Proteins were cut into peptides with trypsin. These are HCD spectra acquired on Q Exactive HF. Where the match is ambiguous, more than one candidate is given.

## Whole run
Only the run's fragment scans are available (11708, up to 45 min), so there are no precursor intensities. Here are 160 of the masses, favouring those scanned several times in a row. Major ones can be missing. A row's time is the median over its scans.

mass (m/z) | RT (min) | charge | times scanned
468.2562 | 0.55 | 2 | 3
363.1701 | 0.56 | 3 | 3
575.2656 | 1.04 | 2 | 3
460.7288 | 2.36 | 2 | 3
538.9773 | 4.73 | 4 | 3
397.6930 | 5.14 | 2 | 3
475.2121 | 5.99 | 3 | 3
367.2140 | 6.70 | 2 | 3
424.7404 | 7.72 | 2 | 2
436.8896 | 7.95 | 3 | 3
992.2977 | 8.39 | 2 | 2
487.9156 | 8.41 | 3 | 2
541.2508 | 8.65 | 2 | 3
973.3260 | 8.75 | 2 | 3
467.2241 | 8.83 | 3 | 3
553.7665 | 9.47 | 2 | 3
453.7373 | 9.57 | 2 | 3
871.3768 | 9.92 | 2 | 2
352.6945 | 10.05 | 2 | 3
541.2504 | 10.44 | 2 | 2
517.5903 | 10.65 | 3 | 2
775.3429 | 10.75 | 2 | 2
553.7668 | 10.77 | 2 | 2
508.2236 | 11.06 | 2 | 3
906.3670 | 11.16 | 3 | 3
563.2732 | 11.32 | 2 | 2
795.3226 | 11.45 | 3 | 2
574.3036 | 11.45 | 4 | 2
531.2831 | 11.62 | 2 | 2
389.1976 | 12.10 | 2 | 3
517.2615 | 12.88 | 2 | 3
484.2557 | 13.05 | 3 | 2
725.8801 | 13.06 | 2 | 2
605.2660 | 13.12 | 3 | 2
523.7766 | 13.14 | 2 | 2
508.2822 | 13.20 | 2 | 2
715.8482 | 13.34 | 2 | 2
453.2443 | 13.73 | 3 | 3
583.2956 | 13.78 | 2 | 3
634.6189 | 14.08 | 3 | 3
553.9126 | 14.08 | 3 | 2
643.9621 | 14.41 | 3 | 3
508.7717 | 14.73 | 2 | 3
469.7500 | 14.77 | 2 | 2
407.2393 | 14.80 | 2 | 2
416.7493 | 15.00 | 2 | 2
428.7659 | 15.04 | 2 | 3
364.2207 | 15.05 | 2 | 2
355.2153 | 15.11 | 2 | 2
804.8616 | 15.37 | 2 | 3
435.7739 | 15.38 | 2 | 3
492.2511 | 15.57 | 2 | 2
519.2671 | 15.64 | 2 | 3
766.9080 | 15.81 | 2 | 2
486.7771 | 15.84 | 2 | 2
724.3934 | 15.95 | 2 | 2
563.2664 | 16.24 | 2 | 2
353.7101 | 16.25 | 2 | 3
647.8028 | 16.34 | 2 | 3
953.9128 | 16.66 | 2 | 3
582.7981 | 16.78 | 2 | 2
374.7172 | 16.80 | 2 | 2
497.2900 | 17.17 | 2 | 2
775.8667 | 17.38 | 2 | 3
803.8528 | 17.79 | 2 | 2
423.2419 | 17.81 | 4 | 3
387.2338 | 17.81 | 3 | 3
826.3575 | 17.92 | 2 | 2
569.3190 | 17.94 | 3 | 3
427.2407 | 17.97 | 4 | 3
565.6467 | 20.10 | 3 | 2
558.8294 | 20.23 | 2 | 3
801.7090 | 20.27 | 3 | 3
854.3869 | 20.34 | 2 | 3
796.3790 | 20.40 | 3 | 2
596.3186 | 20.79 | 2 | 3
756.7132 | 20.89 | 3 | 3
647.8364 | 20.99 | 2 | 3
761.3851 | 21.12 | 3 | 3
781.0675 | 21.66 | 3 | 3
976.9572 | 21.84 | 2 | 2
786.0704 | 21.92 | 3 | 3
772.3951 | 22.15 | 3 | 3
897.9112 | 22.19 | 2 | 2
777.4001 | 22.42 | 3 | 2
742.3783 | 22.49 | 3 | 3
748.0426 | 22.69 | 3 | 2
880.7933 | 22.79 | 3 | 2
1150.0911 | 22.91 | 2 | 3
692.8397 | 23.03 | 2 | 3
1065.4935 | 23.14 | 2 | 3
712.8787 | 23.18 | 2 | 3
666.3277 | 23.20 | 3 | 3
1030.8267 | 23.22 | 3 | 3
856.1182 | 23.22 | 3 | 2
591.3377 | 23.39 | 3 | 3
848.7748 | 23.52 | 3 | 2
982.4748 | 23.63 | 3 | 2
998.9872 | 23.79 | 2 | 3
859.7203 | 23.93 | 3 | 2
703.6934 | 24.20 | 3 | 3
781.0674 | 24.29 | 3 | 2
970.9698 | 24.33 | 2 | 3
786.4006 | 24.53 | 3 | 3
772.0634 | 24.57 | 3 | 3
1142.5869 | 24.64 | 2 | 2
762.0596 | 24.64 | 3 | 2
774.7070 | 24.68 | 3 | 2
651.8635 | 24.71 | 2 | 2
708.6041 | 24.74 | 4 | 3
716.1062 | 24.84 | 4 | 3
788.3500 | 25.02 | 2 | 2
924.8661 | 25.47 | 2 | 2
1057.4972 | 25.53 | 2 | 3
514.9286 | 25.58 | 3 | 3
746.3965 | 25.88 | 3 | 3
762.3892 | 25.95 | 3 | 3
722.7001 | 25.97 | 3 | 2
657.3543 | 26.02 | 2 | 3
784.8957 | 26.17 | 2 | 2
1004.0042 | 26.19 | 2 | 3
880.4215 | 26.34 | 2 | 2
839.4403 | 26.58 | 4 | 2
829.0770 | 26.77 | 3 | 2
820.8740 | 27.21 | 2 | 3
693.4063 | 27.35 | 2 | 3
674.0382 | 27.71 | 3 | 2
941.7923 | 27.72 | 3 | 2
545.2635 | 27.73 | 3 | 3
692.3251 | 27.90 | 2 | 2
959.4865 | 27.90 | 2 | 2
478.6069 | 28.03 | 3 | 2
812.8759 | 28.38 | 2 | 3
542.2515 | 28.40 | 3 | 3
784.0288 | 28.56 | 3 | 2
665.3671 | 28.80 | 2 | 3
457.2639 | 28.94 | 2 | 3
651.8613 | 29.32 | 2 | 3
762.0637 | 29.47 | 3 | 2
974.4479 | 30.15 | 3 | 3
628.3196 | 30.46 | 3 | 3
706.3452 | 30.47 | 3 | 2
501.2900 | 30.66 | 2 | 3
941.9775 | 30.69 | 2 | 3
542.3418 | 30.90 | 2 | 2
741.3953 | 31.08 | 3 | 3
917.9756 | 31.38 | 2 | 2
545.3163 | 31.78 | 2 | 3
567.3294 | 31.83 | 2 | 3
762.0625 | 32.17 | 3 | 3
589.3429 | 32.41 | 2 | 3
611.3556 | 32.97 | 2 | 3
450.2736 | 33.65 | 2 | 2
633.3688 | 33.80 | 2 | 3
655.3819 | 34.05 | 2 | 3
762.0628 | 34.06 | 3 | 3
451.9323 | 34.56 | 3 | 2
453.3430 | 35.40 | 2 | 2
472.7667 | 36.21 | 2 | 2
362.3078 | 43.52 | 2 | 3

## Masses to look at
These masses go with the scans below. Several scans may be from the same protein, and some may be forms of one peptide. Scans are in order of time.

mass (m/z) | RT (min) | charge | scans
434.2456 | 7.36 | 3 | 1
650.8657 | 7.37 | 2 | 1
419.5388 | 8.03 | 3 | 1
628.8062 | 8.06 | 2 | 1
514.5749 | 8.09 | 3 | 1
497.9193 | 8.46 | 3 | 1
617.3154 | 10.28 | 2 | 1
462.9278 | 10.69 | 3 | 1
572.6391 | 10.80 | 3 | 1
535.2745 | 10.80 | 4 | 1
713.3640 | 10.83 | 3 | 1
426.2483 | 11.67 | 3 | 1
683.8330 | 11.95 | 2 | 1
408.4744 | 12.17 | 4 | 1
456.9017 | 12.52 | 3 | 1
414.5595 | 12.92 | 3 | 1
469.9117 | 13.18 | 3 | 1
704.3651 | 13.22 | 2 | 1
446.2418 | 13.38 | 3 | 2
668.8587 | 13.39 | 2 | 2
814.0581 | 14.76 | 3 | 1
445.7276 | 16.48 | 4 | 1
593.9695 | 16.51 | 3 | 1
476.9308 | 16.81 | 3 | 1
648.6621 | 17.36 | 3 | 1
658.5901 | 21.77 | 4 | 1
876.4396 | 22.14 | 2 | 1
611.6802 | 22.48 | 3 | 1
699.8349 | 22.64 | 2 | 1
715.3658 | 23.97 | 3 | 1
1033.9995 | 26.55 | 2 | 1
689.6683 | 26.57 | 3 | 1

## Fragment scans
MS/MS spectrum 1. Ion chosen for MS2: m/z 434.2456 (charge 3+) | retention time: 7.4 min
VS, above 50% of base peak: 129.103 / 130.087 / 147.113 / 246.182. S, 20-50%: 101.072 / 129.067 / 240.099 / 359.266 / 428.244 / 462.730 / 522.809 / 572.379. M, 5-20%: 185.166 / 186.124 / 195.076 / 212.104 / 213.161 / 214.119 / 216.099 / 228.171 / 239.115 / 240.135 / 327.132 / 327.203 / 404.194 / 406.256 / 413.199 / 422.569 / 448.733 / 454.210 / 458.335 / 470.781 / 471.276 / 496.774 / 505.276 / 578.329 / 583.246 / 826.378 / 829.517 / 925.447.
Peptide: QQSQEKNVIVK
Certainty: near certain
Peak identities:
y(1)+ +K 147.113
y(2)+ +V 246.182
y(3)+ +I 359.266
y(4)+ +V 458.335
y(5)+ +N 572.379
y(7)+ +EK 829.517
y(9)++ +SQ 522.809
y(1)-H2O+ 129.103
y(1)-NH3+ 130.087
y(2)-H2O+ 228.171
y(7)-H2O++ 406.256
y(8)-NH3++ 470.781
y(10)-NH3++ 578.329
b(2)-H2O+ 239.115
b(2)-NH3+ 240.099
b(3)-NH3+ 327.132
b(4)-H2O+ 454.210
b(5)-H2O+ 583.246
b(7)-NH3+ 826.378
b(7)-H2O++ 413.199
b(8)-NH3+ 925.447
b(8)-H2O++ 462.730
a(1)+ 101.072
precursor-H2O+++ 428.244
int(VI-CO) 185.166
int(NV-CO) 186.124
int(VI) 213.161
int(NV) 214.119
int(QS) 216.099
int(NVI) 327.203

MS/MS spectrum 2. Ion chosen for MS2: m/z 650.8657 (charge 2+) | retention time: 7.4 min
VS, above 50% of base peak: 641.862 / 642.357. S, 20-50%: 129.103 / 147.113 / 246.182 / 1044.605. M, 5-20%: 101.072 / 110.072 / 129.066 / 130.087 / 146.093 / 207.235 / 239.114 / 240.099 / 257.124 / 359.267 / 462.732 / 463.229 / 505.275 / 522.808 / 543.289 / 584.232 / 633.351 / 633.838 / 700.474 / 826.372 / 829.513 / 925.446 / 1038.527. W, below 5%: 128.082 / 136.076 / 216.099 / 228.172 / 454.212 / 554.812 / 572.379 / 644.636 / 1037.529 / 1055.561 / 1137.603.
Same neutral mass as scan 1, at another charge and at about the same time. Shared peaks include that scan's y(1)+, y(2)+, y(3)+, y(5)+, y(7)+ and y(9)++.
Peptide: QQSQEKNVIVK
Certainty: near certain
Peak identities:
y(1)+ +K 147.113
y(2)+ +V 246.182
y(3)+ +I 359.267
y(5)+ +NV 572.379
y(6)+ +K 700.474
y(7)+ +E 829.513
y(9)+ +SQ 1044.605
y(9)++ 522.808
b(2)+ +QQ 257.124
b(9)+ 1055.561
y(1)-H2O+ 129.103
y(1)-NH3+ 130.087
y(2)-H2O+ 228.172
b(2)-H2O+ 239.114
b(2)-NH3+ 240.099
b(5)-NH3+ 584.232
b(7)-NH3+ 826.372
b(8)-NH3+ 925.446
b(8)-H2O++ 462.732
b(8)-NH3++ 463.229
b(9)-NH3+ 1038.527
b(10)-NH3+ 1137.603
a(1)+ 101.072
precursor-H2O++ 641.862
precursor-NH3++ 642.357
int(QS) 216.099

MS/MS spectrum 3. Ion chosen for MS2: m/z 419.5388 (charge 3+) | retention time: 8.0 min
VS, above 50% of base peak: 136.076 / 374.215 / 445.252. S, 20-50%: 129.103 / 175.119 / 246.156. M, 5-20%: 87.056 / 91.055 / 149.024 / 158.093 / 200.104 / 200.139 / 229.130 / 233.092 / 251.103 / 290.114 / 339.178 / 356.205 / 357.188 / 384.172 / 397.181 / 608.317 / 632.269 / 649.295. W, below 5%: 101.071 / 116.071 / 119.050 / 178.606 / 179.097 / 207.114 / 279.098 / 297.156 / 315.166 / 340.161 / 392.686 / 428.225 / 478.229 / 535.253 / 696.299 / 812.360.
Peptide: AKDYGNYAQAR
Certainty: near certain
Peak identities:
y(1)+ +R 175.119
y(2)+ +A 246.156
y(3)+ +Q 374.215
y(4)+ +A 445.252
y(5)+ +Y 608.317
b(2)+ +AK 200.139
b(3)+ +D 315.166
b(4)+ +Y 478.229
b(5)+ +G 535.253
b(6)+ +N 649.295
b(7)+ +Y 812.360
y(1)-NH3+ 158.093
y(2)-NH3+ 229.130
y(3)-H2O+ 356.205
y(3)-NH3+ 357.188
y(3)-NH3++ 179.097
y(4)-NH3+ 428.225
b(3)-H2O+ 297.156
b(6)-NH3+ 632.269
int(AQ) 200.104
int(DY-CO) 251.103
int(DY) 279.098
imm(N) 87.056
imm(Q) 101.071
imm(Y) 136.076

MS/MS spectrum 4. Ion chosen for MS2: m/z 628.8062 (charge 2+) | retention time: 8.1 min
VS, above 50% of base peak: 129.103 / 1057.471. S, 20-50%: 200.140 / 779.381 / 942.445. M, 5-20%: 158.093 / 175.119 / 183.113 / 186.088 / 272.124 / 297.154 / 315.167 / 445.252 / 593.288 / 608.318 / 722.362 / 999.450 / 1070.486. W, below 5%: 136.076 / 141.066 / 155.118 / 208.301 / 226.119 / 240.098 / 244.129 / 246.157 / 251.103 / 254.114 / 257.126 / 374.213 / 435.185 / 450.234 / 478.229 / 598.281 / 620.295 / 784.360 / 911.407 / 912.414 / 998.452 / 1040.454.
The same neutral mass as scan 3, in a different charge state and at about the same time. The peaks in common include that scan's b(2)+, b(3)+, b(4)+, y(1)+, y(2)+, y(3)+, y(4)+ and y(5)+.
Peptide: AKDYGNYAQAR
Certainty: near certain
Peak identities:
y(1)+ +R 175.119
y(2)+ +A 246.157
y(3)+ +Q 374.213
y(4)+ +A 445.252
y(5)+ +Y 608.318
y(6)+ +N 722.362
y(7)+ +G 779.381
y(8)+ +Y 942.445
y(9)+ +D 1057.471
y(10)++ +K 593.288
b(2)+ +AK 200.140
b(3)+ +D 315.167
b(4)+ +Y 478.229
y(1)-NH3+ 158.093
y(9)-NH3+ 1040.454
b(2)-NH3+ 183.113
b(3)-H2O+ 297.154
a(4)+ 450.234
precursor-NH3++ 620.295
int(KD) 244.129
imm(Y) 136.076

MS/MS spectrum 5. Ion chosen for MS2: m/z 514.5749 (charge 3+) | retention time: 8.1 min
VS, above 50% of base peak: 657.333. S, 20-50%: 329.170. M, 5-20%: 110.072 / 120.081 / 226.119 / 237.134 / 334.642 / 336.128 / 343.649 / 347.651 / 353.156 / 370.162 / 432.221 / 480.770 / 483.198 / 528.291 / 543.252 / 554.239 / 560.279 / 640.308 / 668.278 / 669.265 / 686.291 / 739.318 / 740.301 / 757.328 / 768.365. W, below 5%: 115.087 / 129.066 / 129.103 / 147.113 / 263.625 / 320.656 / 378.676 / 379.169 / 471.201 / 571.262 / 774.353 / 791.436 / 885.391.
Peptide: QSHFADAQPQQRE
Certainty: near certain
Peak identities:
y(3)+ +QRE 432.221
y(4)+ +Q 560.279
y(5)+ +P 657.333
y(5)++ 329.170
b(3)+ +QSH 353.156
b(5)+ +FA 571.262
b(6)+ +D 686.291
b(6)++ 343.649
b(7)+ +A 757.328
b(7)++ 379.169
b(8)+ +Q 885.391
y(4)-NH3+ 543.252
y(5)-NH3+ 640.308
y(5)-NH3++ 320.656
y(6)-NH3+ 768.365
b(3)-NH3+ 336.128
b(4)-NH3+ 483.198
b(5)-NH3+ 554.239
b(6)-H2O+ 668.278
b(6)-NH3+ 669.265
b(6)-H2O++ 334.642
b(7)-H2O+ 739.318
b(7)-NH3+ 740.301
b(7)-H2O++ 370.162
int(QP) 226.119
int(HFAD) 471.201
imm(H) 110.072
imm(F) 120.081

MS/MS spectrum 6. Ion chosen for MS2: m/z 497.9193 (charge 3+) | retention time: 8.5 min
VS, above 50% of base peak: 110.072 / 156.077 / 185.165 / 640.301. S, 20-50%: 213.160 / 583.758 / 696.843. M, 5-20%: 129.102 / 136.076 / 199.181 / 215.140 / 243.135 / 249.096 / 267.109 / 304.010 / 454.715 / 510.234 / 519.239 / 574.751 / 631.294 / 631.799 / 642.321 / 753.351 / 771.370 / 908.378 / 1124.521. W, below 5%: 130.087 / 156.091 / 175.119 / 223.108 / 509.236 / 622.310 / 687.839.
Peptide: VLLEEHEKETQH
Certainty: near certain
Peak identities:
y(1)+ +H 156.077
y(5)+ 642.321
y(6)+ +E 771.370
y(7)++ +H 454.715
y(8)++ +E 519.239
y(9)++ +E 583.758
y(10)++ +L 640.301
y(11)++ +L 696.843
b(2)+ +VL 213.160
y(2)-NH3+ 267.109
y(6)-H2O+ 753.351
y(8)-H2O++ 510.234
y(9)-H2O++ 574.751
y(10)-H2O++ 631.294
y(11)-H2O++ 687.839
a(2)+ 185.165
int(LE-CO) 215.140
int(LE) 243.135
int(LEEH) 509.236
imm(H) 110.072

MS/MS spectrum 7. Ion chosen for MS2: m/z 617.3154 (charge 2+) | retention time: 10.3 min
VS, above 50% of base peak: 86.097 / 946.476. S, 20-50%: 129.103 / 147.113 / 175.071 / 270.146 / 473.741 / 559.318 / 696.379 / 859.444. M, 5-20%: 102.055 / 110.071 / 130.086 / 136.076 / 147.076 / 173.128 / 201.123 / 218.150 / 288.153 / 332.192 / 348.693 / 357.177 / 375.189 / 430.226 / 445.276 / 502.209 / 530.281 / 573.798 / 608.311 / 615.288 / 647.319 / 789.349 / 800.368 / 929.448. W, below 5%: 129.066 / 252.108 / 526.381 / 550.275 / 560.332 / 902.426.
Peptide: SSISYHNINAK
Certainty: near certain
Peak identities:
y(1)+ +K 147.113
y(2)+ +A 218.150
y(3)+ +N 332.192
y(4)+ +I 445.276
y(5)+ +N 559.318
y(6)+ +H 696.379
y(6)++ 348.693
y(7)+ +Y 859.444
y(7)++ 430.226
y(8)+ +S 946.476
y(8)++ 473.741
y(9)++ +I 530.281
y(10)++ +S 573.798
b(2)+ +SS 175.071
b(3)+ +I 288.153
b(4)+ +S 375.189
b(7)+ +YHN 789.349
b(8)+ +I 902.426
y(1)-H2O+ 129.103
y(1)-NH3+ 130.086
y(2)-NH3+ 201.123
y(8)-NH3+ 929.448
b(3)-H2O+ 270.146
b(4)-H2O+ 357.177
a(2)+ 147.076
precursor-H2O++ 608.311
int(HN) 252.108
imm(L/I) 86.097
imm(H) 110.071
imm(Y) 136.076

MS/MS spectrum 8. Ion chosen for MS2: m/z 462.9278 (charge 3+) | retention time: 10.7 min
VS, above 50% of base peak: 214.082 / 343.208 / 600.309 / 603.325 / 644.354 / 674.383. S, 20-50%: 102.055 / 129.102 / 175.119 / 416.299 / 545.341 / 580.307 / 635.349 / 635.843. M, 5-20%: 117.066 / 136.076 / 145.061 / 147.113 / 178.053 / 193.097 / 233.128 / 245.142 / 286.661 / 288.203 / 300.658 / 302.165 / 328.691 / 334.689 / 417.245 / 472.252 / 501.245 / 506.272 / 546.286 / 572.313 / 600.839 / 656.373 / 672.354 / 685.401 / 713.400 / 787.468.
Peptide: VSREQIEELRK
Certainty: near certain
Peak identities:
y(1)+ +K 147.113
y(3)+ +LR 416.299
y(4)+ +E 545.341
y(5)+ +E 674.383
y(6)+ +I 787.468
y(9)++ +REQ 600.839
y(10)++ +S 644.354
b(3)+ +VSR 343.208
b(4)+ +E 472.252
b(5)+ +Q 600.309
b(5)++ 300.658
b(6)+ +I 713.400
y(1)-H2O+ 129.102
y(5)-H2O+ 656.373
y(5)-H2O++ 328.691
y(10)-H2O++ 635.349
y(10)-NH3++ 635.843
a(5)+ 572.313
a(6)+ 685.401
int(SREQ) 501.245
imm(E) 102.055

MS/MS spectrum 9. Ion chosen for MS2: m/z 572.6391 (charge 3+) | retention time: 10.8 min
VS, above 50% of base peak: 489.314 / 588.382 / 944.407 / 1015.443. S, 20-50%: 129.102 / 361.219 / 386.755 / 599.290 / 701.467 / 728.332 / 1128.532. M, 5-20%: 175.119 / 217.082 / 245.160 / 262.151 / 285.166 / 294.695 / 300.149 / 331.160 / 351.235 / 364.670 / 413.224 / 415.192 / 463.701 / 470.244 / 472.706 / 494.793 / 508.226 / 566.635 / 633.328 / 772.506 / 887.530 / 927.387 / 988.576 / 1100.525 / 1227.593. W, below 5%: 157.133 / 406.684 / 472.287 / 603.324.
Peptide: RQQGEETDAIVKVSR
Certainty: near certain
Peak identities:
y(1)+ +R 175.119
y(2)+ +S 262.151
y(3)+ +V 361.219
y(4)+ +K 489.314
y(4)++ 245.160
y(5)+ +V 588.382
y(5)++ 294.695
y(6)+ +I 701.467
y(6)++ 351.235
y(7)+ +A 772.506
y(7)++ 386.755
y(8)+ +D 887.530
y(9)+ +T 988.576
y(9)++ 494.793
b(2)+ +RQ 285.166
b(3)+ +Q 413.224
b(4)+ +G 470.244
b(5)+ +E 599.290
b(5)++ 300.149
b(6)+ +E 728.332
b(6)++ 364.670
b(7)++ +T 415.192
b(8)+ +D 944.407
b(8)++ 472.706
b(9)+ +A 1015.443
b(9)++ 508.226
b(10)+ +I 1128.532
b(11)+ +V 1227.593
y(4)-NH3+ 472.287
b(7)-NH3++ 406.684
b(8)-NH3+ 927.387
b(8)-H2O++ 463.701
precursor-H2O+++ 566.635
int(TD) 217.082

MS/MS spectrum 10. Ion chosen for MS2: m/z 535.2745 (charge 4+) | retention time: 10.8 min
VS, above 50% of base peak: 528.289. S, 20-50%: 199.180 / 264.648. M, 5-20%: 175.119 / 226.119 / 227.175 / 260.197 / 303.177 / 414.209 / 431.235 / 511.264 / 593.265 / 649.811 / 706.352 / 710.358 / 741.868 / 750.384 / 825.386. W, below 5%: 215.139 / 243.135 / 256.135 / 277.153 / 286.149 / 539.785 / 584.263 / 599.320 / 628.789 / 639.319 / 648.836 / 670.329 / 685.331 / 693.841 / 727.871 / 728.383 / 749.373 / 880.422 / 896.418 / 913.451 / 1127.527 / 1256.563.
Peptide: ILENQKQSHFADAQPQQR
Certainty: near certain
Peak identities:
y(1)+ +R 175.119
y(2)+ +Q 303.177
y(3)+ +Q 431.235
y(4)+ +P 528.289
y(4)++ 264.648
y(8)+ 913.451
b(2)+ +IL 227.175
b(9)++ 539.785
b(11)++ +FA 648.836
b(12)++ +D 706.352
b(13)++ +A 741.868
y(2)-NH3+ 286.149
y(3)-NH3+ 414.209
y(4)-NH3+ 511.264
y(4)-NH3++ 256.135
y(5)-NH3+ 639.319
y(6)-NH3+ 710.358
y(7)-NH3+ 825.386
y(8)-NH3+ 896.418
a(2)+ 199.180
int(LE-CO) 215.139
int(QP) 226.119
int(LE) 243.135

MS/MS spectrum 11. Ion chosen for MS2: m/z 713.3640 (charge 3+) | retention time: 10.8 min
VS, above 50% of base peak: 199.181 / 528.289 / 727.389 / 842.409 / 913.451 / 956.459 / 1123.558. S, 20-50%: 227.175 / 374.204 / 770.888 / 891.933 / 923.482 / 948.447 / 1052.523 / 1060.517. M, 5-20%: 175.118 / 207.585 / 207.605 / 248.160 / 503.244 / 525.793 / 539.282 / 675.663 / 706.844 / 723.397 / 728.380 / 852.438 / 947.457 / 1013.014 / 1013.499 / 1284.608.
Same neutral mass as scan 10, at another charge and at about the same time. Recurring here: scan 10's b(2)+, y(1)+, y(4)+ and y(8)+.
Peptide: ILENQKQSHFADAQPQQR
Certainty: near certain
Peak identities:
y(1)+ +R 175.118
y(4)+ +PQQ 528.289
y(6)+ +AQ 727.389
y(7)+ +D 842.409
y(8)+ +A 913.451
y(9)+ +F 1060.517
y(11)+ +SH 1284.608
y(12)++ +Q 706.844
y(13)++ +K 770.888
y(15)++ +NQ 891.933
y(16)++ +E 956.459
y(17)++ +L 1013.014
b(2)+ +IL 227.175
y(3)-NH3++ 207.605
y(16)-H2O++ 947.457
b(8)-H2O+ 923.482
a(2)+ 199.181

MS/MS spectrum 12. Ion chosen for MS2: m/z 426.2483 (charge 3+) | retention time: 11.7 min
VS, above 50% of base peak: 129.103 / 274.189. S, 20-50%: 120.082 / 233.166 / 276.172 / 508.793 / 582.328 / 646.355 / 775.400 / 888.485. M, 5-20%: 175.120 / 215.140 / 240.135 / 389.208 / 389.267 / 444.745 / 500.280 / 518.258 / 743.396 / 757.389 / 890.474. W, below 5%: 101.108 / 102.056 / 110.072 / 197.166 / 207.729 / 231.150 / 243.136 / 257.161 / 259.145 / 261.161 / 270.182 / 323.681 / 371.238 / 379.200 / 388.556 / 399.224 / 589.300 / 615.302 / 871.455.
Peptide: IFKIEKEDVR
Certainty: near certain
Peak identities:
y(1)+ +R 175.120
y(2)+ +V 274.189
y(4)+ +ED 518.258
y(5)+ +K 646.355
y(5)++ 323.681
y(6)+ +E 775.400
y(7)+ +I 888.485
y(7)++ 444.745
y(8)++ +K 508.793
y(9)++ +F 582.328
y(9)+++ 388.556
b(2)+ +IF 261.161
y(2)-NH3+ 257.161
y(6)-H2O+ 757.389
y(6)-H2O++ 379.200
y(7)-NH3+ 871.455
y(8)-NH3++ 500.280
a(2)+ 233.166
int(IE-CO) 215.140
int(IE) 243.136
int(FK) 276.172
imm(K) 101.108
imm(E) 102.056
imm(F) 120.082

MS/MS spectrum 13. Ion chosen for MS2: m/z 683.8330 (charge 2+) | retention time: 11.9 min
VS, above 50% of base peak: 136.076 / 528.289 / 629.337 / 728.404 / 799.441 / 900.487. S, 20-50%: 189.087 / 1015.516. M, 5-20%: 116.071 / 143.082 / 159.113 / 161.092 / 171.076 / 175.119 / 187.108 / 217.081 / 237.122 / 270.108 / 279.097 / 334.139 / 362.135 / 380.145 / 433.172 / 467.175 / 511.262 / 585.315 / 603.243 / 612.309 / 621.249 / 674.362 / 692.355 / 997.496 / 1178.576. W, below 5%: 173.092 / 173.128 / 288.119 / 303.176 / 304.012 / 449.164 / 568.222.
Peptide: STYDTAVTPQQR
Certainty: near certain
Peak identities:
y(1)+ +R 175.119
y(2)+ +Q 303.176
y(4)+ +PQ 528.289
y(5)+ +T 629.337
y(6)+ +V 728.404
y(7)+ +A 799.441
y(8)+ +T 900.487
y(9)+ +D 1015.516
y(10)+ +Y 1178.576
b(2)+ +ST 189.087
b(4)+ +YD 467.175
b(5)+ +T 568.222
y(4)-NH3+ 511.262
y(5)-NH3+ 612.309
b(2)-H2O+ 171.076
b(3)-H2O+ 334.139
b(4)-H2O+ 449.164
b(6)-H2O+ 621.249
a(2)+ 161.092
int(TA) 173.092
int(DT) 217.081
int(DTA-H2O) 270.108
int(YD) 279.097
int(DTA) 288.119
int(TYD-H2O) 362.135
int(TYD) 380.145
imm(Y) 136.076

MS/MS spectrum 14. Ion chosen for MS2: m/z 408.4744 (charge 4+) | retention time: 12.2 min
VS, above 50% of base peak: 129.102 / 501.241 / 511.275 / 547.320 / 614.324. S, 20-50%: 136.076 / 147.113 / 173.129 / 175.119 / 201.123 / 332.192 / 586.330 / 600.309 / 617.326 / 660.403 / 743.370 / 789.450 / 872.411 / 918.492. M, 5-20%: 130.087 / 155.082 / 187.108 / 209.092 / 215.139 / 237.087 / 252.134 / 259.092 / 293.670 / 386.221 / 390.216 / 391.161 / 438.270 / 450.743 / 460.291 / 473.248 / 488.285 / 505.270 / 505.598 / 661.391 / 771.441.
Peptide: VSREQIEELSKNAK
Certainty: near certain
Peak identities:
y(1)+ +K 147.113
y(3)+ +NA 332.192
y(4)+ +K 460.291
y(5)+ +S 547.320
y(6)+ +L 660.403
y(7)+ +E 789.450
y(8)+ +E 918.492
y(13)+++ 511.275
b(2)+ +VS 187.108
b(5)+ +REQ 600.309
y(1)-H2O+ 129.102
y(1)-NH3+ 130.087
y(2)-NH3+ 201.123
y(7)-H2O+ 771.441
y(7)-H2O++ 386.221
y(8)-H2O++ 450.743
int(SREQ) 501.241

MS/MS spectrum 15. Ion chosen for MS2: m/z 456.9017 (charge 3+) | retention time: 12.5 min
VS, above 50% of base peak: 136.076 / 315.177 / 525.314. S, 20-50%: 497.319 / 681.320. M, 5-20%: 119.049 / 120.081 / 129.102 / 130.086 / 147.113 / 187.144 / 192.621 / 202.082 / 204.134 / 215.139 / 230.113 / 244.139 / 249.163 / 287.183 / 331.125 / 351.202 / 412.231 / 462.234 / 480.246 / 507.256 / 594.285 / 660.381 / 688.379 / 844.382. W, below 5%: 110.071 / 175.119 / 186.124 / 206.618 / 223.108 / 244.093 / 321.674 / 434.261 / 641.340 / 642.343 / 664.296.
Peptide: SRAPIYSNEFGK
Certainty: near certain
Peak identities:
y(1)+ +K 147.113
y(2)+ +G 204.134
y(3)+ +F 351.202
y(4)+ +E 480.246
y(5)+ +N 594.285
y(6)+ +S 681.320
y(7)+ +Y 844.382
y(11)++ 641.340
b(2)+ +SR 244.139
b(3)+ +A 315.177
b(4)+ +P 412.231
b(4)++ 206.618
b(5)+ +I 525.314
b(6)+ +Y 688.379
y(1)-H2O+ 129.102
y(1)-NH3+ 130.086
y(2)-H2O+ 186.124
y(4)-H2O+ 462.234
y(6)-NH3+ 664.296
a(3)+ 287.183
a(5)+ 497.319
a(6)+ 660.381
int(SN) 202.082
int(NE) 244.093
int(SNE) 331.125
imm(F) 120.081
imm(Y) 136.076

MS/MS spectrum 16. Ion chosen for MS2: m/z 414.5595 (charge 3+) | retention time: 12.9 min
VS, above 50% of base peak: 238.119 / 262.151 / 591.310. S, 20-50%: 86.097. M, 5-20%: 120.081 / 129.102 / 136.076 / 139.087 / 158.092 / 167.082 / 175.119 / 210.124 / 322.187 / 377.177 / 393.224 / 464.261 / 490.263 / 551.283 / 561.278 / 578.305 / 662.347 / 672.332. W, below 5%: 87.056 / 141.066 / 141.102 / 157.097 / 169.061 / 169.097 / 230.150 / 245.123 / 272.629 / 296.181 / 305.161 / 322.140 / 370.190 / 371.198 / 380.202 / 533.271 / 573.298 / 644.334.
Peptide: TKTGYINAAFR
Certainty: near certain
Peak identities:
y(1)+ +R 175.119
y(2)+ +F 322.187
y(3)+ +A 393.224
y(4)+ +A 464.261
y(5)+ +N 578.305
b(2)+ +TK 230.150
b(5)+ +TGY 551.283
y(1)-NH3+ 158.092
y(2)-NH3+ 305.161
y(5)-NH3+ 561.278
b(3)-H2O++ 157.097
b(5)-H2O+ 533.271
int(TGY) 322.140
imm(L/I) 86.097
imm(N) 87.056
imm(F) 120.081
imm(Y) 136.076

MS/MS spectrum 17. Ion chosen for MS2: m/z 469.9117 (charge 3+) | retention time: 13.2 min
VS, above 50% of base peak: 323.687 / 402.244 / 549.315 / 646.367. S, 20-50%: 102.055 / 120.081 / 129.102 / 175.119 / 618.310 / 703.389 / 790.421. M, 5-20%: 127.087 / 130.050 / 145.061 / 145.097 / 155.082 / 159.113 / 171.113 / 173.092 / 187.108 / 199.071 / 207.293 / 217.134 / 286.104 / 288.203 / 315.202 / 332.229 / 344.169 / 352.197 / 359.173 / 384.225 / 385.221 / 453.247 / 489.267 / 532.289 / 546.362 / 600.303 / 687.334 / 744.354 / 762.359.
Peptide: KSVSSESGPFNLR
Certainty: near certain
Peak identities:
y(1)+ +R 175.119
y(2)+ +L 288.203
y(3)+ +N 402.244
y(4)+ +F 549.315
y(5)+ +P 646.367
y(5)++ 323.687
y(6)+ +G 703.389
y(6)++ 352.197
y(7)+ +S 790.421
b(3)+ +KSV 315.202
b(5)+ +SS 489.267
b(6)+ +E 618.310
b(8)+ +SG 762.359
y(3)-NH3+ 385.221
y(4)-NH3+ 532.289
b(4)-H2O+ 384.225
b(6)-H2O+ 600.303
b(7)-H2O+ 687.334
b(7)-H2O++ 344.169
b(8)-H2O+ 744.354
int(GP-CO) 127.087
int(SG) 145.061
int(GP) 155.082
int(SV-CO) 159.113
int(SV) 187.108
int(PFN) 359.173
imm(E) 102.055
imm(F) 120.081

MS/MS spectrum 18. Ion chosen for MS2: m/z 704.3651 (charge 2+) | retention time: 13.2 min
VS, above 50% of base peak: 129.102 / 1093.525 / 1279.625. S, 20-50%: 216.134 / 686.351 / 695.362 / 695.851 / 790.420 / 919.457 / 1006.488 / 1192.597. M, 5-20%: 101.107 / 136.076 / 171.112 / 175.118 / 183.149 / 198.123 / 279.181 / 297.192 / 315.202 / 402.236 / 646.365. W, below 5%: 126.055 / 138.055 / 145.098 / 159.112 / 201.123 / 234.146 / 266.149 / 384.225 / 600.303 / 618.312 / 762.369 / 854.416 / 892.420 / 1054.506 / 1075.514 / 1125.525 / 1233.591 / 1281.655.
Same neutral mass as scan 17, at another charge and at about the same time. Shared peaks include scan 17's b(3)+, b(6)+, b(8)+, y(1)+, y(5)+ and y(7)+.
Peptide: KSVSSESGPFNLR
Certainty: near certain
Peak identities:
y(1)+ +R 175.118
y(5)+ 646.365
y(7)+ +SG 790.420
y(8)+ +E 919.457
y(10)+ +SS 1093.525
y(11)+ +V 1192.597
y(12)+ +S 1279.625
b(2)+ +KS 216.134
b(3)+ +V 315.202
b(4)+ +S 402.236
b(6)+ +SE 618.312
b(8)+ +SG 762.369
b(10)+ +PF 1006.488
b(12)+ +NL 1233.591
y(6)-NH3+ 686.351
y(10)-H2O+ 1075.514
b(2)-H2O+ 198.123
b(3)-H2O+ 297.192
b(4)-H2O+ 384.225
b(6)-H2O+ 600.303
a(1)+ 101.107
precursor-H2O++ 695.362
precursor-NH3++ 695.851

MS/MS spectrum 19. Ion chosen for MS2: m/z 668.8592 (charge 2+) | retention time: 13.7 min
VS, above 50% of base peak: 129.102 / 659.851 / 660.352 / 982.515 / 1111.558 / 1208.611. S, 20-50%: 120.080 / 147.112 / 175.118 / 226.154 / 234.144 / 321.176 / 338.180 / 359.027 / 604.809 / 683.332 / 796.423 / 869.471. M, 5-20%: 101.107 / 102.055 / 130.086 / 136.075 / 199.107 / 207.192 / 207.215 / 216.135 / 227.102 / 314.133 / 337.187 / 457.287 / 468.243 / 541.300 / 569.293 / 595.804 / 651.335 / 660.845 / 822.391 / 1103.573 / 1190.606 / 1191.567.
Peptide: KPESVLNTFSSK
Certainty: near certain
Peak identities:
y(1)+ +K 147.112
y(2)+ +S 234.144
y(3)+ +S 321.176
y(4)+ +F 468.243
y(5)+ +T 569.293
y(6)+ +N 683.332
y(7)+ +L 796.423
y(9)+ +SV 982.515
y(10)+ +E 1111.558
y(11)+ +P 1208.611
y(11)++ 604.809
b(2)+ +KP 226.154
b(5)+ +ESV 541.300
b(8)+ +LNT 869.471
b(10)+ +FS 1103.573
b(11)+ +S 1190.606
b(11)++ 595.804
y(1)-H2O+ 129.102
y(1)-NH3+ 130.086
y(2)-H2O+ 216.135
b(3)-H2O+ 337.187
a(1)+ 101.107
precursor-H2O++ 659.851
int(PE-CO) 199.107
int(PE) 227.102
int(PES) 314.133
imm(E) 102.055
imm(F) 120.080
precursor-H2O++ M+1 660.352

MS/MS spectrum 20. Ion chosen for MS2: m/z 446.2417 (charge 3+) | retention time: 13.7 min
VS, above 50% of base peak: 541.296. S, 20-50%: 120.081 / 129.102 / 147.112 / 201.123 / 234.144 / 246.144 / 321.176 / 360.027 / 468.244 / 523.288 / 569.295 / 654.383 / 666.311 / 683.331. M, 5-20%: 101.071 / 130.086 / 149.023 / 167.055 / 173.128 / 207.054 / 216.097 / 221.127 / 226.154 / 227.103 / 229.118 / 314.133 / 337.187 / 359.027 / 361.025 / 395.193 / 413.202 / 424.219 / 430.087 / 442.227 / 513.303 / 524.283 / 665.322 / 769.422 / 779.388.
The same neutral mass as scan 19, in a different charge state and at about the same time. The peaks in common include scan 19's b(2)+, b(5)+, y(1)+, y(2)+, y(3)+, y(4)+, y(5)+ and y(6)+.
Peptide: KPESVLNTFSSK
Certainty: near certain
Peak identities:
y(1)+ +K 147.112
y(2)+ +S 234.144
y(3)+ +S 321.176
y(4)+ +F 468.244
y(5)+ +T 569.295
y(6)+ +N 683.331
b(2)+ +KP 226.154
b(4)+ +ES 442.227
b(5)+ +V 541.296
b(6)+ +L 654.383
y(1)-H2O+ 129.102
y(1)-NH3+ 130.086
y(6)-H2O+ 665.322
y(6)-NH3+ 666.311
y(7)-NH3+ 779.388
b(3)-H2O+ 337.187
b(4)-H2O+ 424.219
b(5)-H2O+ 523.288
a(5)+ 513.303
int(NT) 216.097
int(PE) 227.103
int(PES) 314.133
int(PESV) 413.202
imm(F) 120.081

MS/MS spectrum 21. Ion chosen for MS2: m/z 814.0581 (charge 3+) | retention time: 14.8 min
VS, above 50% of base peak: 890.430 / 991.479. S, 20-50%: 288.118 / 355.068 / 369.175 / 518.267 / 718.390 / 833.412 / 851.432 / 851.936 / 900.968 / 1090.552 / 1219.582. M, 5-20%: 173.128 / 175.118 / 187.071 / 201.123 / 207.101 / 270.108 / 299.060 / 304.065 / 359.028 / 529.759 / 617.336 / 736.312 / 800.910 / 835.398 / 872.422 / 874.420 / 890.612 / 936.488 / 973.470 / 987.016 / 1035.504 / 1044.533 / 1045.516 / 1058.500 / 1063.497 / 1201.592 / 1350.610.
Peptide: DATVEKTQQGYEVTGDTVSNAAR
Certainty: near certain
Peak identities:
y(1)+ +R 175.118
y(5)+ 518.267
y(6)+ +V 617.336
y(7)+ +T 718.390
y(8)+ +D 833.412
y(9)+ +G 890.430
y(10)+ +T 991.479
y(11)+ +V 1090.552
y(12)+ +E 1219.582
b(2)+ +DA 187.071
b(3)+ +T 288.118
b(10)+ 1058.500
b(10)++ 529.759
b(12)+ +YE 1350.610
y(9)-H2O+ 872.422
y(10)-H2O+ 973.470
y(12)-H2O+ 1201.592
b(3)-H2O+ 270.108
b(4)-H2O+ 369.175
int(TV-CO) 173.128
int(TV) 201.123

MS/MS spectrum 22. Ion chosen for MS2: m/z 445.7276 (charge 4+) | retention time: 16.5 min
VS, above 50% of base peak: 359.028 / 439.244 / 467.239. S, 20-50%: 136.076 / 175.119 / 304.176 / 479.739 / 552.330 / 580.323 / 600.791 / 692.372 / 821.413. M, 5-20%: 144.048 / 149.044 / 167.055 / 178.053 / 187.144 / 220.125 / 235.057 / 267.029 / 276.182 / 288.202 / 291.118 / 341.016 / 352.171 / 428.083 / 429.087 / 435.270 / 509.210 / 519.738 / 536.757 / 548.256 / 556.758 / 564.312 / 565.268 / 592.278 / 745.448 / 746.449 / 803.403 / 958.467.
Peptide: RFYLAGNHEQEFLR
Certainty: near certain
Peak identities:
y(1)+ +R 175.119
y(2)+ +L 288.202
y(3)+ +F 435.270
y(4)+ +E 564.312
y(5)+ +Q 692.372
y(6)+ +E 821.413
y(7)+ +H 958.467
y(7)++ 479.739
y(8)++ +N 536.757
y(9)++ +G 565.268
y(10)++ +A 600.791
b(2)+ +RF 304.176
b(3)+ +Y 467.239
b(4)+ +L 580.323
y(9)-NH3++ 556.758
y(10)-NH3++ 592.278
a(2)+ 276.182
a(3)+ 439.244
a(4)+ 552.330
int(NHEQ) 509.210
imm(Y) 136.076

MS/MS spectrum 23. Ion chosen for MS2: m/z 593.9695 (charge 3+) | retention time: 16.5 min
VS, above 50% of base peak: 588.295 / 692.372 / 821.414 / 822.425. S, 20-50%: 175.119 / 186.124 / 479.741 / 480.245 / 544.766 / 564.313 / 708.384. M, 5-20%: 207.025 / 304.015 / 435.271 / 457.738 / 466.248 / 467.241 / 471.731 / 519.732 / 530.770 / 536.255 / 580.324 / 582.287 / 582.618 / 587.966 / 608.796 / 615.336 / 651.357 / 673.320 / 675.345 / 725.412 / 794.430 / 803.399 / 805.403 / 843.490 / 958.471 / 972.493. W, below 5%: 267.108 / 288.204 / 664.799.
The same neutral mass as scan 22, at another charge and at about the same time. The peaks in common include that scan's y(1)+, y(2)+, y(3)+, y(4)+, y(5)+, y(6)+, y(7)+ and y(7)++.
Peptide: RFYLAGNHEQEFLR
Certainty: near certain
Peak identities:
y(1)+ +R 175.119
y(2)+ +L 288.204
y(3)+ +F 435.271
y(4)+ +E 564.313
y(5)+ +Q 692.372
y(6)+ +E 821.414
y(7)+ +H 958.471
y(7)++ 479.741
b(3)+ +RFY 467.241
b(4)+ +L 580.324
b(5)+ +A 651.357
b(6)+ +G 708.384
b(7)+ +N 822.425
b(8)++ +H 480.245
b(9)++ +E 544.766
b(10)++ +Q 608.796
b(11)++ +E 673.320
b(13)++ +FL 803.399
y(5)-NH3+ 675.345
b(7)-NH3+ 805.403
b(8)-NH3++ 471.731
b(9)-NH3++ 536.255
b(11)-NH3++ 664.799
a(7)+ 794.430
precursor-H2O+++ 587.966
precursor-NH3+++ 588.295
int(HE) 267.108

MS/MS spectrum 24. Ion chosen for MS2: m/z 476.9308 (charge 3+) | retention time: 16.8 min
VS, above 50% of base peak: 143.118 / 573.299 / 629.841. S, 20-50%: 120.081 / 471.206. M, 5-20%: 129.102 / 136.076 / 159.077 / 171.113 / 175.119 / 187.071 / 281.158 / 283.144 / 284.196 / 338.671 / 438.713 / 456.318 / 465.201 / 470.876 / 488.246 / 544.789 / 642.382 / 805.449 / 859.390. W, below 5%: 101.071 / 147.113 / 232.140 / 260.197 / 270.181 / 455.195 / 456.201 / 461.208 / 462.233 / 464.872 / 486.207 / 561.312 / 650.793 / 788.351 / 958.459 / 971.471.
Peptide: GIIGLVAEDRTER
Certainty: near certain
Peak identities:
y(1)+ +R 175.119
y(4)+ +RTE 561.312
y(4)++ 281.158
y(5)++ +D 338.671
y(7)++ +AE 438.713
y(8)++ +V 488.246
y(9)++ +L 544.789
y(10)++ +G 573.299
y(11)++ +I 629.841
b(2)+ +GI 171.113
b(3)+ +I 284.196
y(6)-NH3+ 788.351
y(7)-NH3+ 859.390
y(8)-NH3+ 958.459
a(2)+ 143.118
int(GLV) 270.181

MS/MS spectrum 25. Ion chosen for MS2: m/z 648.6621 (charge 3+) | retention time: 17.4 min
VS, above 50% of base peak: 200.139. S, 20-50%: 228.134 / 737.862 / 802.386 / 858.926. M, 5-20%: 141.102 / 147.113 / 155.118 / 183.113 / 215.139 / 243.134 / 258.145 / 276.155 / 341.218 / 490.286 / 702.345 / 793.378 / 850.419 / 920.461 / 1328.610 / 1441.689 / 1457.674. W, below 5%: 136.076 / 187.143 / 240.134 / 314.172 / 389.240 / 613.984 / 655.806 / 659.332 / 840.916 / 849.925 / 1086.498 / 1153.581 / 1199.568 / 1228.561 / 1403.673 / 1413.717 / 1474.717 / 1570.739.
Peptide: NILEASYNTRYETIEK
Certainty: near certain
Peak identities:
y(1)+ +K 147.113
y(2)+ +E 276.155
y(3)+ +I 389.240
y(4)+ +T 490.286
y(9)+ 1153.581
y(11)+ +SY 1403.673
y(11)++ 702.345
y(12)+ +A 1474.717
y(12)++ 737.862
y(13)++ +E 802.386
y(14)++ +L 858.926
b(2)+ +NI 228.134
b(3)+ +L 341.218
y(2)-H2O+ 258.145
y(13)-H2O++ 793.378
y(14)-H2O++ 849.925
y(14)-NH3++ 850.419
a(2)+ 200.139
int(TI-CO) 187.143
int(TI) 215.139
int(LE) 243.134
int(LEA) 314.172
imm(Y) 136.076

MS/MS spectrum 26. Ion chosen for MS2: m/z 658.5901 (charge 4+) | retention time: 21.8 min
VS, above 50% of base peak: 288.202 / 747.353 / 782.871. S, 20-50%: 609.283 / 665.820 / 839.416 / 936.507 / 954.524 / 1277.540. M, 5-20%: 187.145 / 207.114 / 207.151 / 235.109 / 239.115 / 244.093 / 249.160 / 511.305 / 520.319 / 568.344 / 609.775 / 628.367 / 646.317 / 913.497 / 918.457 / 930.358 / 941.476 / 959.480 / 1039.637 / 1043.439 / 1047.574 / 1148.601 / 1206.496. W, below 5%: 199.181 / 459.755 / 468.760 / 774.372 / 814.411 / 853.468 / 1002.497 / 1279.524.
Peptide: GDTIKLPAGTIAYLANRDDNEDLR
Certainty: very likely
Peak identities:
y(2)+ +LR 288.202
y(5)+ +NED 646.317
y(10)++ 609.283
y(11)++ +L 665.820
y(12)++ +Y 747.353
y(13)++ +A 782.871
y(14)++ +I 839.416
y(16)++ +GT 918.457
y(18)++ +PA 1002.497
b(6)+ 628.367
b(9)+ +PAG 853.468
b(10)+ +T 954.524
b(10)-H2O+ 936.507
b(10)-H2O++ 468.760
int(AY-CO) 207.114
int(AY) 235.109
int(NE) 244.093

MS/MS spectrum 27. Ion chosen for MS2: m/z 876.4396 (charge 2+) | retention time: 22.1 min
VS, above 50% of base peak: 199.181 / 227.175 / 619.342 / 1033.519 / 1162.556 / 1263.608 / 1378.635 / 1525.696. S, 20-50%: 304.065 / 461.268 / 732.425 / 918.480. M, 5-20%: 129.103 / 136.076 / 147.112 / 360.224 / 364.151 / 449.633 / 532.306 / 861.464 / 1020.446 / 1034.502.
Peptide: ILFDTEDGEISATNVK
Certainty: near certain
Peak identities:
y(1)+ +K 147.112
y(3)+ +NV 360.224
y(4)+ +T 461.268
y(5)+ +A 532.306
y(6)+ +S 619.342
y(7)+ +I 732.425
y(8)+ +E 861.464
y(9)+ +G 918.480
y(10)+ +D 1033.519
y(11)+ +E 1162.556
y(12)+ +T 1263.608
y(13)+ +D 1378.635
y(14)+ +F 1525.696
b(2)+ +IL 227.175
b(9)+ 1020.446
y(1)-H2O+ 129.103
a(2)+ 199.181
int(FDT) 364.151

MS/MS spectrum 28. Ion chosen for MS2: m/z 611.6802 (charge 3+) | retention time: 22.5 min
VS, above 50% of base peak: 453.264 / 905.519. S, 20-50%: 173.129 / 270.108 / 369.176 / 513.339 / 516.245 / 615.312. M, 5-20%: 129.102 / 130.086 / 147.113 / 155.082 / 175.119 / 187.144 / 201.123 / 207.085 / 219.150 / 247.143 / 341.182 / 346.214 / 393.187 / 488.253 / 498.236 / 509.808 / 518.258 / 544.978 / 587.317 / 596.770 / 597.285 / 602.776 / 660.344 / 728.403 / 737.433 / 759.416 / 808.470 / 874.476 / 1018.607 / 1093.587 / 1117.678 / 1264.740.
Peptide: LSPGDVFVIPASHPVAVK
Certainty: near certain
Peak identities:
y(1)+ +K 147.113
y(5)+ 513.339
y(7)+ +SH 737.433
y(8)+ +A 808.470
y(9)+ +P 905.519
y(9)++ 453.264
y(10)+ +I 1018.607
y(10)++ 509.808
y(11)+ +V 1117.678
y(12)+ +F 1264.740
y(16)+++ 544.978
b(2)+ +LS 201.123
y(1)-H2O+ 129.102
y(1)-NH3+ 130.086
a(2)+ 173.129
int(PG) 155.082
int(VF-CO) 219.150
int(VF) 247.143
int(PGD) 270.108
int(VFV) 346.214
int(PGDV) 369.176
int(PASH) 393.187
int(PGDVF) 516.245
int(PGDVFV) 615.312

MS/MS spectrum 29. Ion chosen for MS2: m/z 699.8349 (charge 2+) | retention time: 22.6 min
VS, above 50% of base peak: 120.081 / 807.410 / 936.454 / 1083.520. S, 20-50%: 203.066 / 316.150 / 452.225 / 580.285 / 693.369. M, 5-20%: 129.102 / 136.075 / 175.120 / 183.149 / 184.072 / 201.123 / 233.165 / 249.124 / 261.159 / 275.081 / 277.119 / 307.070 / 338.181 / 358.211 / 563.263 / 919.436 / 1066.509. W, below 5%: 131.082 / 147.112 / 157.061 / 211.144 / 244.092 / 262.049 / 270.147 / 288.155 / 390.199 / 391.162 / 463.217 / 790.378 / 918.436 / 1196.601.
Peptide: SDLFENLQNYR
Certainty: near certain
Peak identities:
y(1)+ +R 175.120
y(2)+ +Y 338.181
y(3)+ +N 452.225
y(4)+ +Q 580.285
y(5)+ +L 693.369
y(6)+ +N 807.410
y(7)+ +E 936.454
y(8)+ +F 1083.520
y(9)+ +L 1196.601
b(2)+ +SD 203.066
b(3)+ +L 316.150
b(4)+ +F 463.217
y(4)-NH3+ 563.263
y(6)-NH3+ 790.378
y(7)-H2O+ 918.436
a(3)+ 288.155
int(LF-CO) 233.165
int(EN) 244.092
int(FE-CO) 249.124
int(LF) 261.159
int(FE) 277.119
int(LFE) 390.199
int(FEN) 391.162
imm(F) 120.081
imm(Y) 136.075

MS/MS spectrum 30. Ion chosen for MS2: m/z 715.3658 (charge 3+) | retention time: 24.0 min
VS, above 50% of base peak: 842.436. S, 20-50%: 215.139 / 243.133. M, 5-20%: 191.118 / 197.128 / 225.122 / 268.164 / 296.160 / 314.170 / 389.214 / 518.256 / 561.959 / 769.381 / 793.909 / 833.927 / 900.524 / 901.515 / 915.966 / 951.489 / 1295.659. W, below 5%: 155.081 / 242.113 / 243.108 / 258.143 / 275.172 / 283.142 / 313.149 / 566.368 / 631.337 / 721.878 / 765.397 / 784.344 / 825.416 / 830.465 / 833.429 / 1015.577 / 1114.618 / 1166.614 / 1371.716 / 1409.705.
Peptide: ELAFPGSAQEVDRILENQK
Certainty: very likely
Peak identities:
y(2)+ +QK 275.172
y(3)+ +N 389.214
y(4)+ +E 518.256
y(5)+ +L 631.337
y(7)+ +RI 900.524
y(9)+ +VD 1114.618
y(11)+ +QE 1371.716
y(12)++ +A 721.878
y(13)++ +S 765.397
y(14)++ +G 793.909
y(15)++ +P 842.436
y(16)++ +F 915.966
y(17)++ +A 951.489
b(2)+ +EL 243.133
b(3)+ +A 314.170
y(2)-NH3+ 258.143
y(15)-H2O++ 833.429
y(15)-NH3++ 833.927
b(2)-H2O+ 225.122
b(3)-H2O+ 296.160
a(2)+ 215.139
int(PG) 155.081
int(PGS) 242.113
int(NQ) 243.108
int(PGSA) 313.149

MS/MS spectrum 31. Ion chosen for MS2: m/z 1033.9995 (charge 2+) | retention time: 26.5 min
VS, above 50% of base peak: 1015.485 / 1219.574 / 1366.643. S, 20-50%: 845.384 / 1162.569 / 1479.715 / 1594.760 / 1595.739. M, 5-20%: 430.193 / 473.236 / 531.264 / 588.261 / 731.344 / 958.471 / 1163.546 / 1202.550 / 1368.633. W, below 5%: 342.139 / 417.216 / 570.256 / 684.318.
Peptide: ASSNLDLFGFGINAENNQR
Certainty: near certain
Peak identities:
y(3)+ +NQR 417.216
y(4)+ +N 531.264
y(6)+ +AE 731.344
y(7)+ +N 845.384
y(8)+ +I 958.471
y(9)+ +G 1015.485
y(10)+ +F 1162.569
y(11)+ +G 1219.574
y(12)+ +F 1366.643
y(13)+ +L 1479.715
y(14)+ +D 1594.760
b(5)+ 473.236
b(6)+ +D 588.261
y(11)-NH3+ 1202.550
b(4)-H2O+ 342.139
b(6)-H2O+ 570.256
b(7)-NH3+ 684.318
int(SNLD) 430.193

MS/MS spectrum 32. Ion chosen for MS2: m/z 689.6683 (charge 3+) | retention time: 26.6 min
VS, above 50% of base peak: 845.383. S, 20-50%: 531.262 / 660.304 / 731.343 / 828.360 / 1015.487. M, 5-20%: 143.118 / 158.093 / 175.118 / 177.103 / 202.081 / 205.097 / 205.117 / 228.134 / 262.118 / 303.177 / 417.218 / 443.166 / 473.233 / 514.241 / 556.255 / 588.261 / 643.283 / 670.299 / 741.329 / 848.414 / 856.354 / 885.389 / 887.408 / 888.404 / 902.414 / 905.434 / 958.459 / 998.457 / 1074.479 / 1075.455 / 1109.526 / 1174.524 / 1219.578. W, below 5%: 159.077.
Same neutral mass as scan 31, in a different charge state and at about the same time. The peaks in common include scan 31's b(6)+, y(3)+, y(4)+, y(6)+, y(7)+, y(8)+, y(9)+ and y(11)+.
Peptide: ASSNLDLFGFGINAENNQR
Certainty: near certain
Peak identities:
y(1)+ +R 175.118
y(2)+ +Q 303.177
y(3)+ +N 417.218
y(4)+ +N 531.262
y(5)+ +E 660.304
y(6)+ +A 731.343
y(7)+ +N 845.383
y(8)+ +I 958.459
y(9)+ +G 1015.487
y(11)+ +GF 1219.578
b(2)+ +AS 159.077
b(5)+ +SNL 473.233
b(6)+ +D 588.261
b(8)+ +LF 848.414
b(9)+ +G 905.434
b(11)+ +FG 1109.526
y(1)-NH3+ 158.093
y(4)-NH3+ 514.241
y(5)-NH3+ 643.283
y(7)-NH3+ 828.360
y(9)-NH3+ 998.457
b(9)-NH3+ 888.404
int(FG-CO) 177.103
int(SN) 202.081
int(FG) 205.097
int(NL) 228.134
int(GFG) 262.118

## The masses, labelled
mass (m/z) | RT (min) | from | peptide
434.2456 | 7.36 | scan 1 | QQSQEKNVIVK
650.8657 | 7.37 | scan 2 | QQSQEKNVIVK
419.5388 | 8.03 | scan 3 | AKDYGNYAQAR
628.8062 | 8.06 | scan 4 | AKDYGNYAQAR
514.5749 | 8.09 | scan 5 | QSHFADAQPQQRE
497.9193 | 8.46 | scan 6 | VLLEEHEKETQH
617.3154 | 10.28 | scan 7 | SSISYHNINAK
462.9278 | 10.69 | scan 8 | VSREQIEELRK
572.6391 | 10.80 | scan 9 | RQQGEETDAIVKVSR
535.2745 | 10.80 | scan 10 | ILENQKQSHFADAQPQQR
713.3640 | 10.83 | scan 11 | ILENQKQSHFADAQPQQR
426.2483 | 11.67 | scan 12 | IFKIEKEDVR
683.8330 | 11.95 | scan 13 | STYDTAVTPQQR
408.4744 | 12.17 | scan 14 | VSREQIEELSKNAK
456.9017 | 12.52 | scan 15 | SRAPIYSNEFGK
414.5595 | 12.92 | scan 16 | TKTGYINAAFR
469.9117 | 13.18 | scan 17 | KSVSSESGPFNLR
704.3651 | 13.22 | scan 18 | KSVSSESGPFNLR
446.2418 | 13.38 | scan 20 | KPESVLNTFSSK
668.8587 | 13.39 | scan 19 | KPESVLNTFSSK
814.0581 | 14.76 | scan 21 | DATVEKTQQGYEVTGDTVSNAAR
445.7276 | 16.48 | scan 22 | RFYLAGNHEQEFLR
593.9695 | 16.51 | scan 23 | RFYLAGNHEQEFLR
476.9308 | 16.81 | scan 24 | GIIGLVAEDRTER
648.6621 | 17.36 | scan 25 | NILEASYNTRYETIEK
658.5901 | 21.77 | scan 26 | GDTIKLPAGTIAYLANRDDNEDLR
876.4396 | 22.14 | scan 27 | ILFDTEDGEISATNVK
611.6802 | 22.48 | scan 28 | LSPGDVFVIPASHPVAVK
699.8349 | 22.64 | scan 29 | SDLFENLQNYR
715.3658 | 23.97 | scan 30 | ELAFPGSAQEVDRILENQK
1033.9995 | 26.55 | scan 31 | ASSNLDLFGFGINAENNQR
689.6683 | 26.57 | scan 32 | ASSNLDLFGFGINAENNQR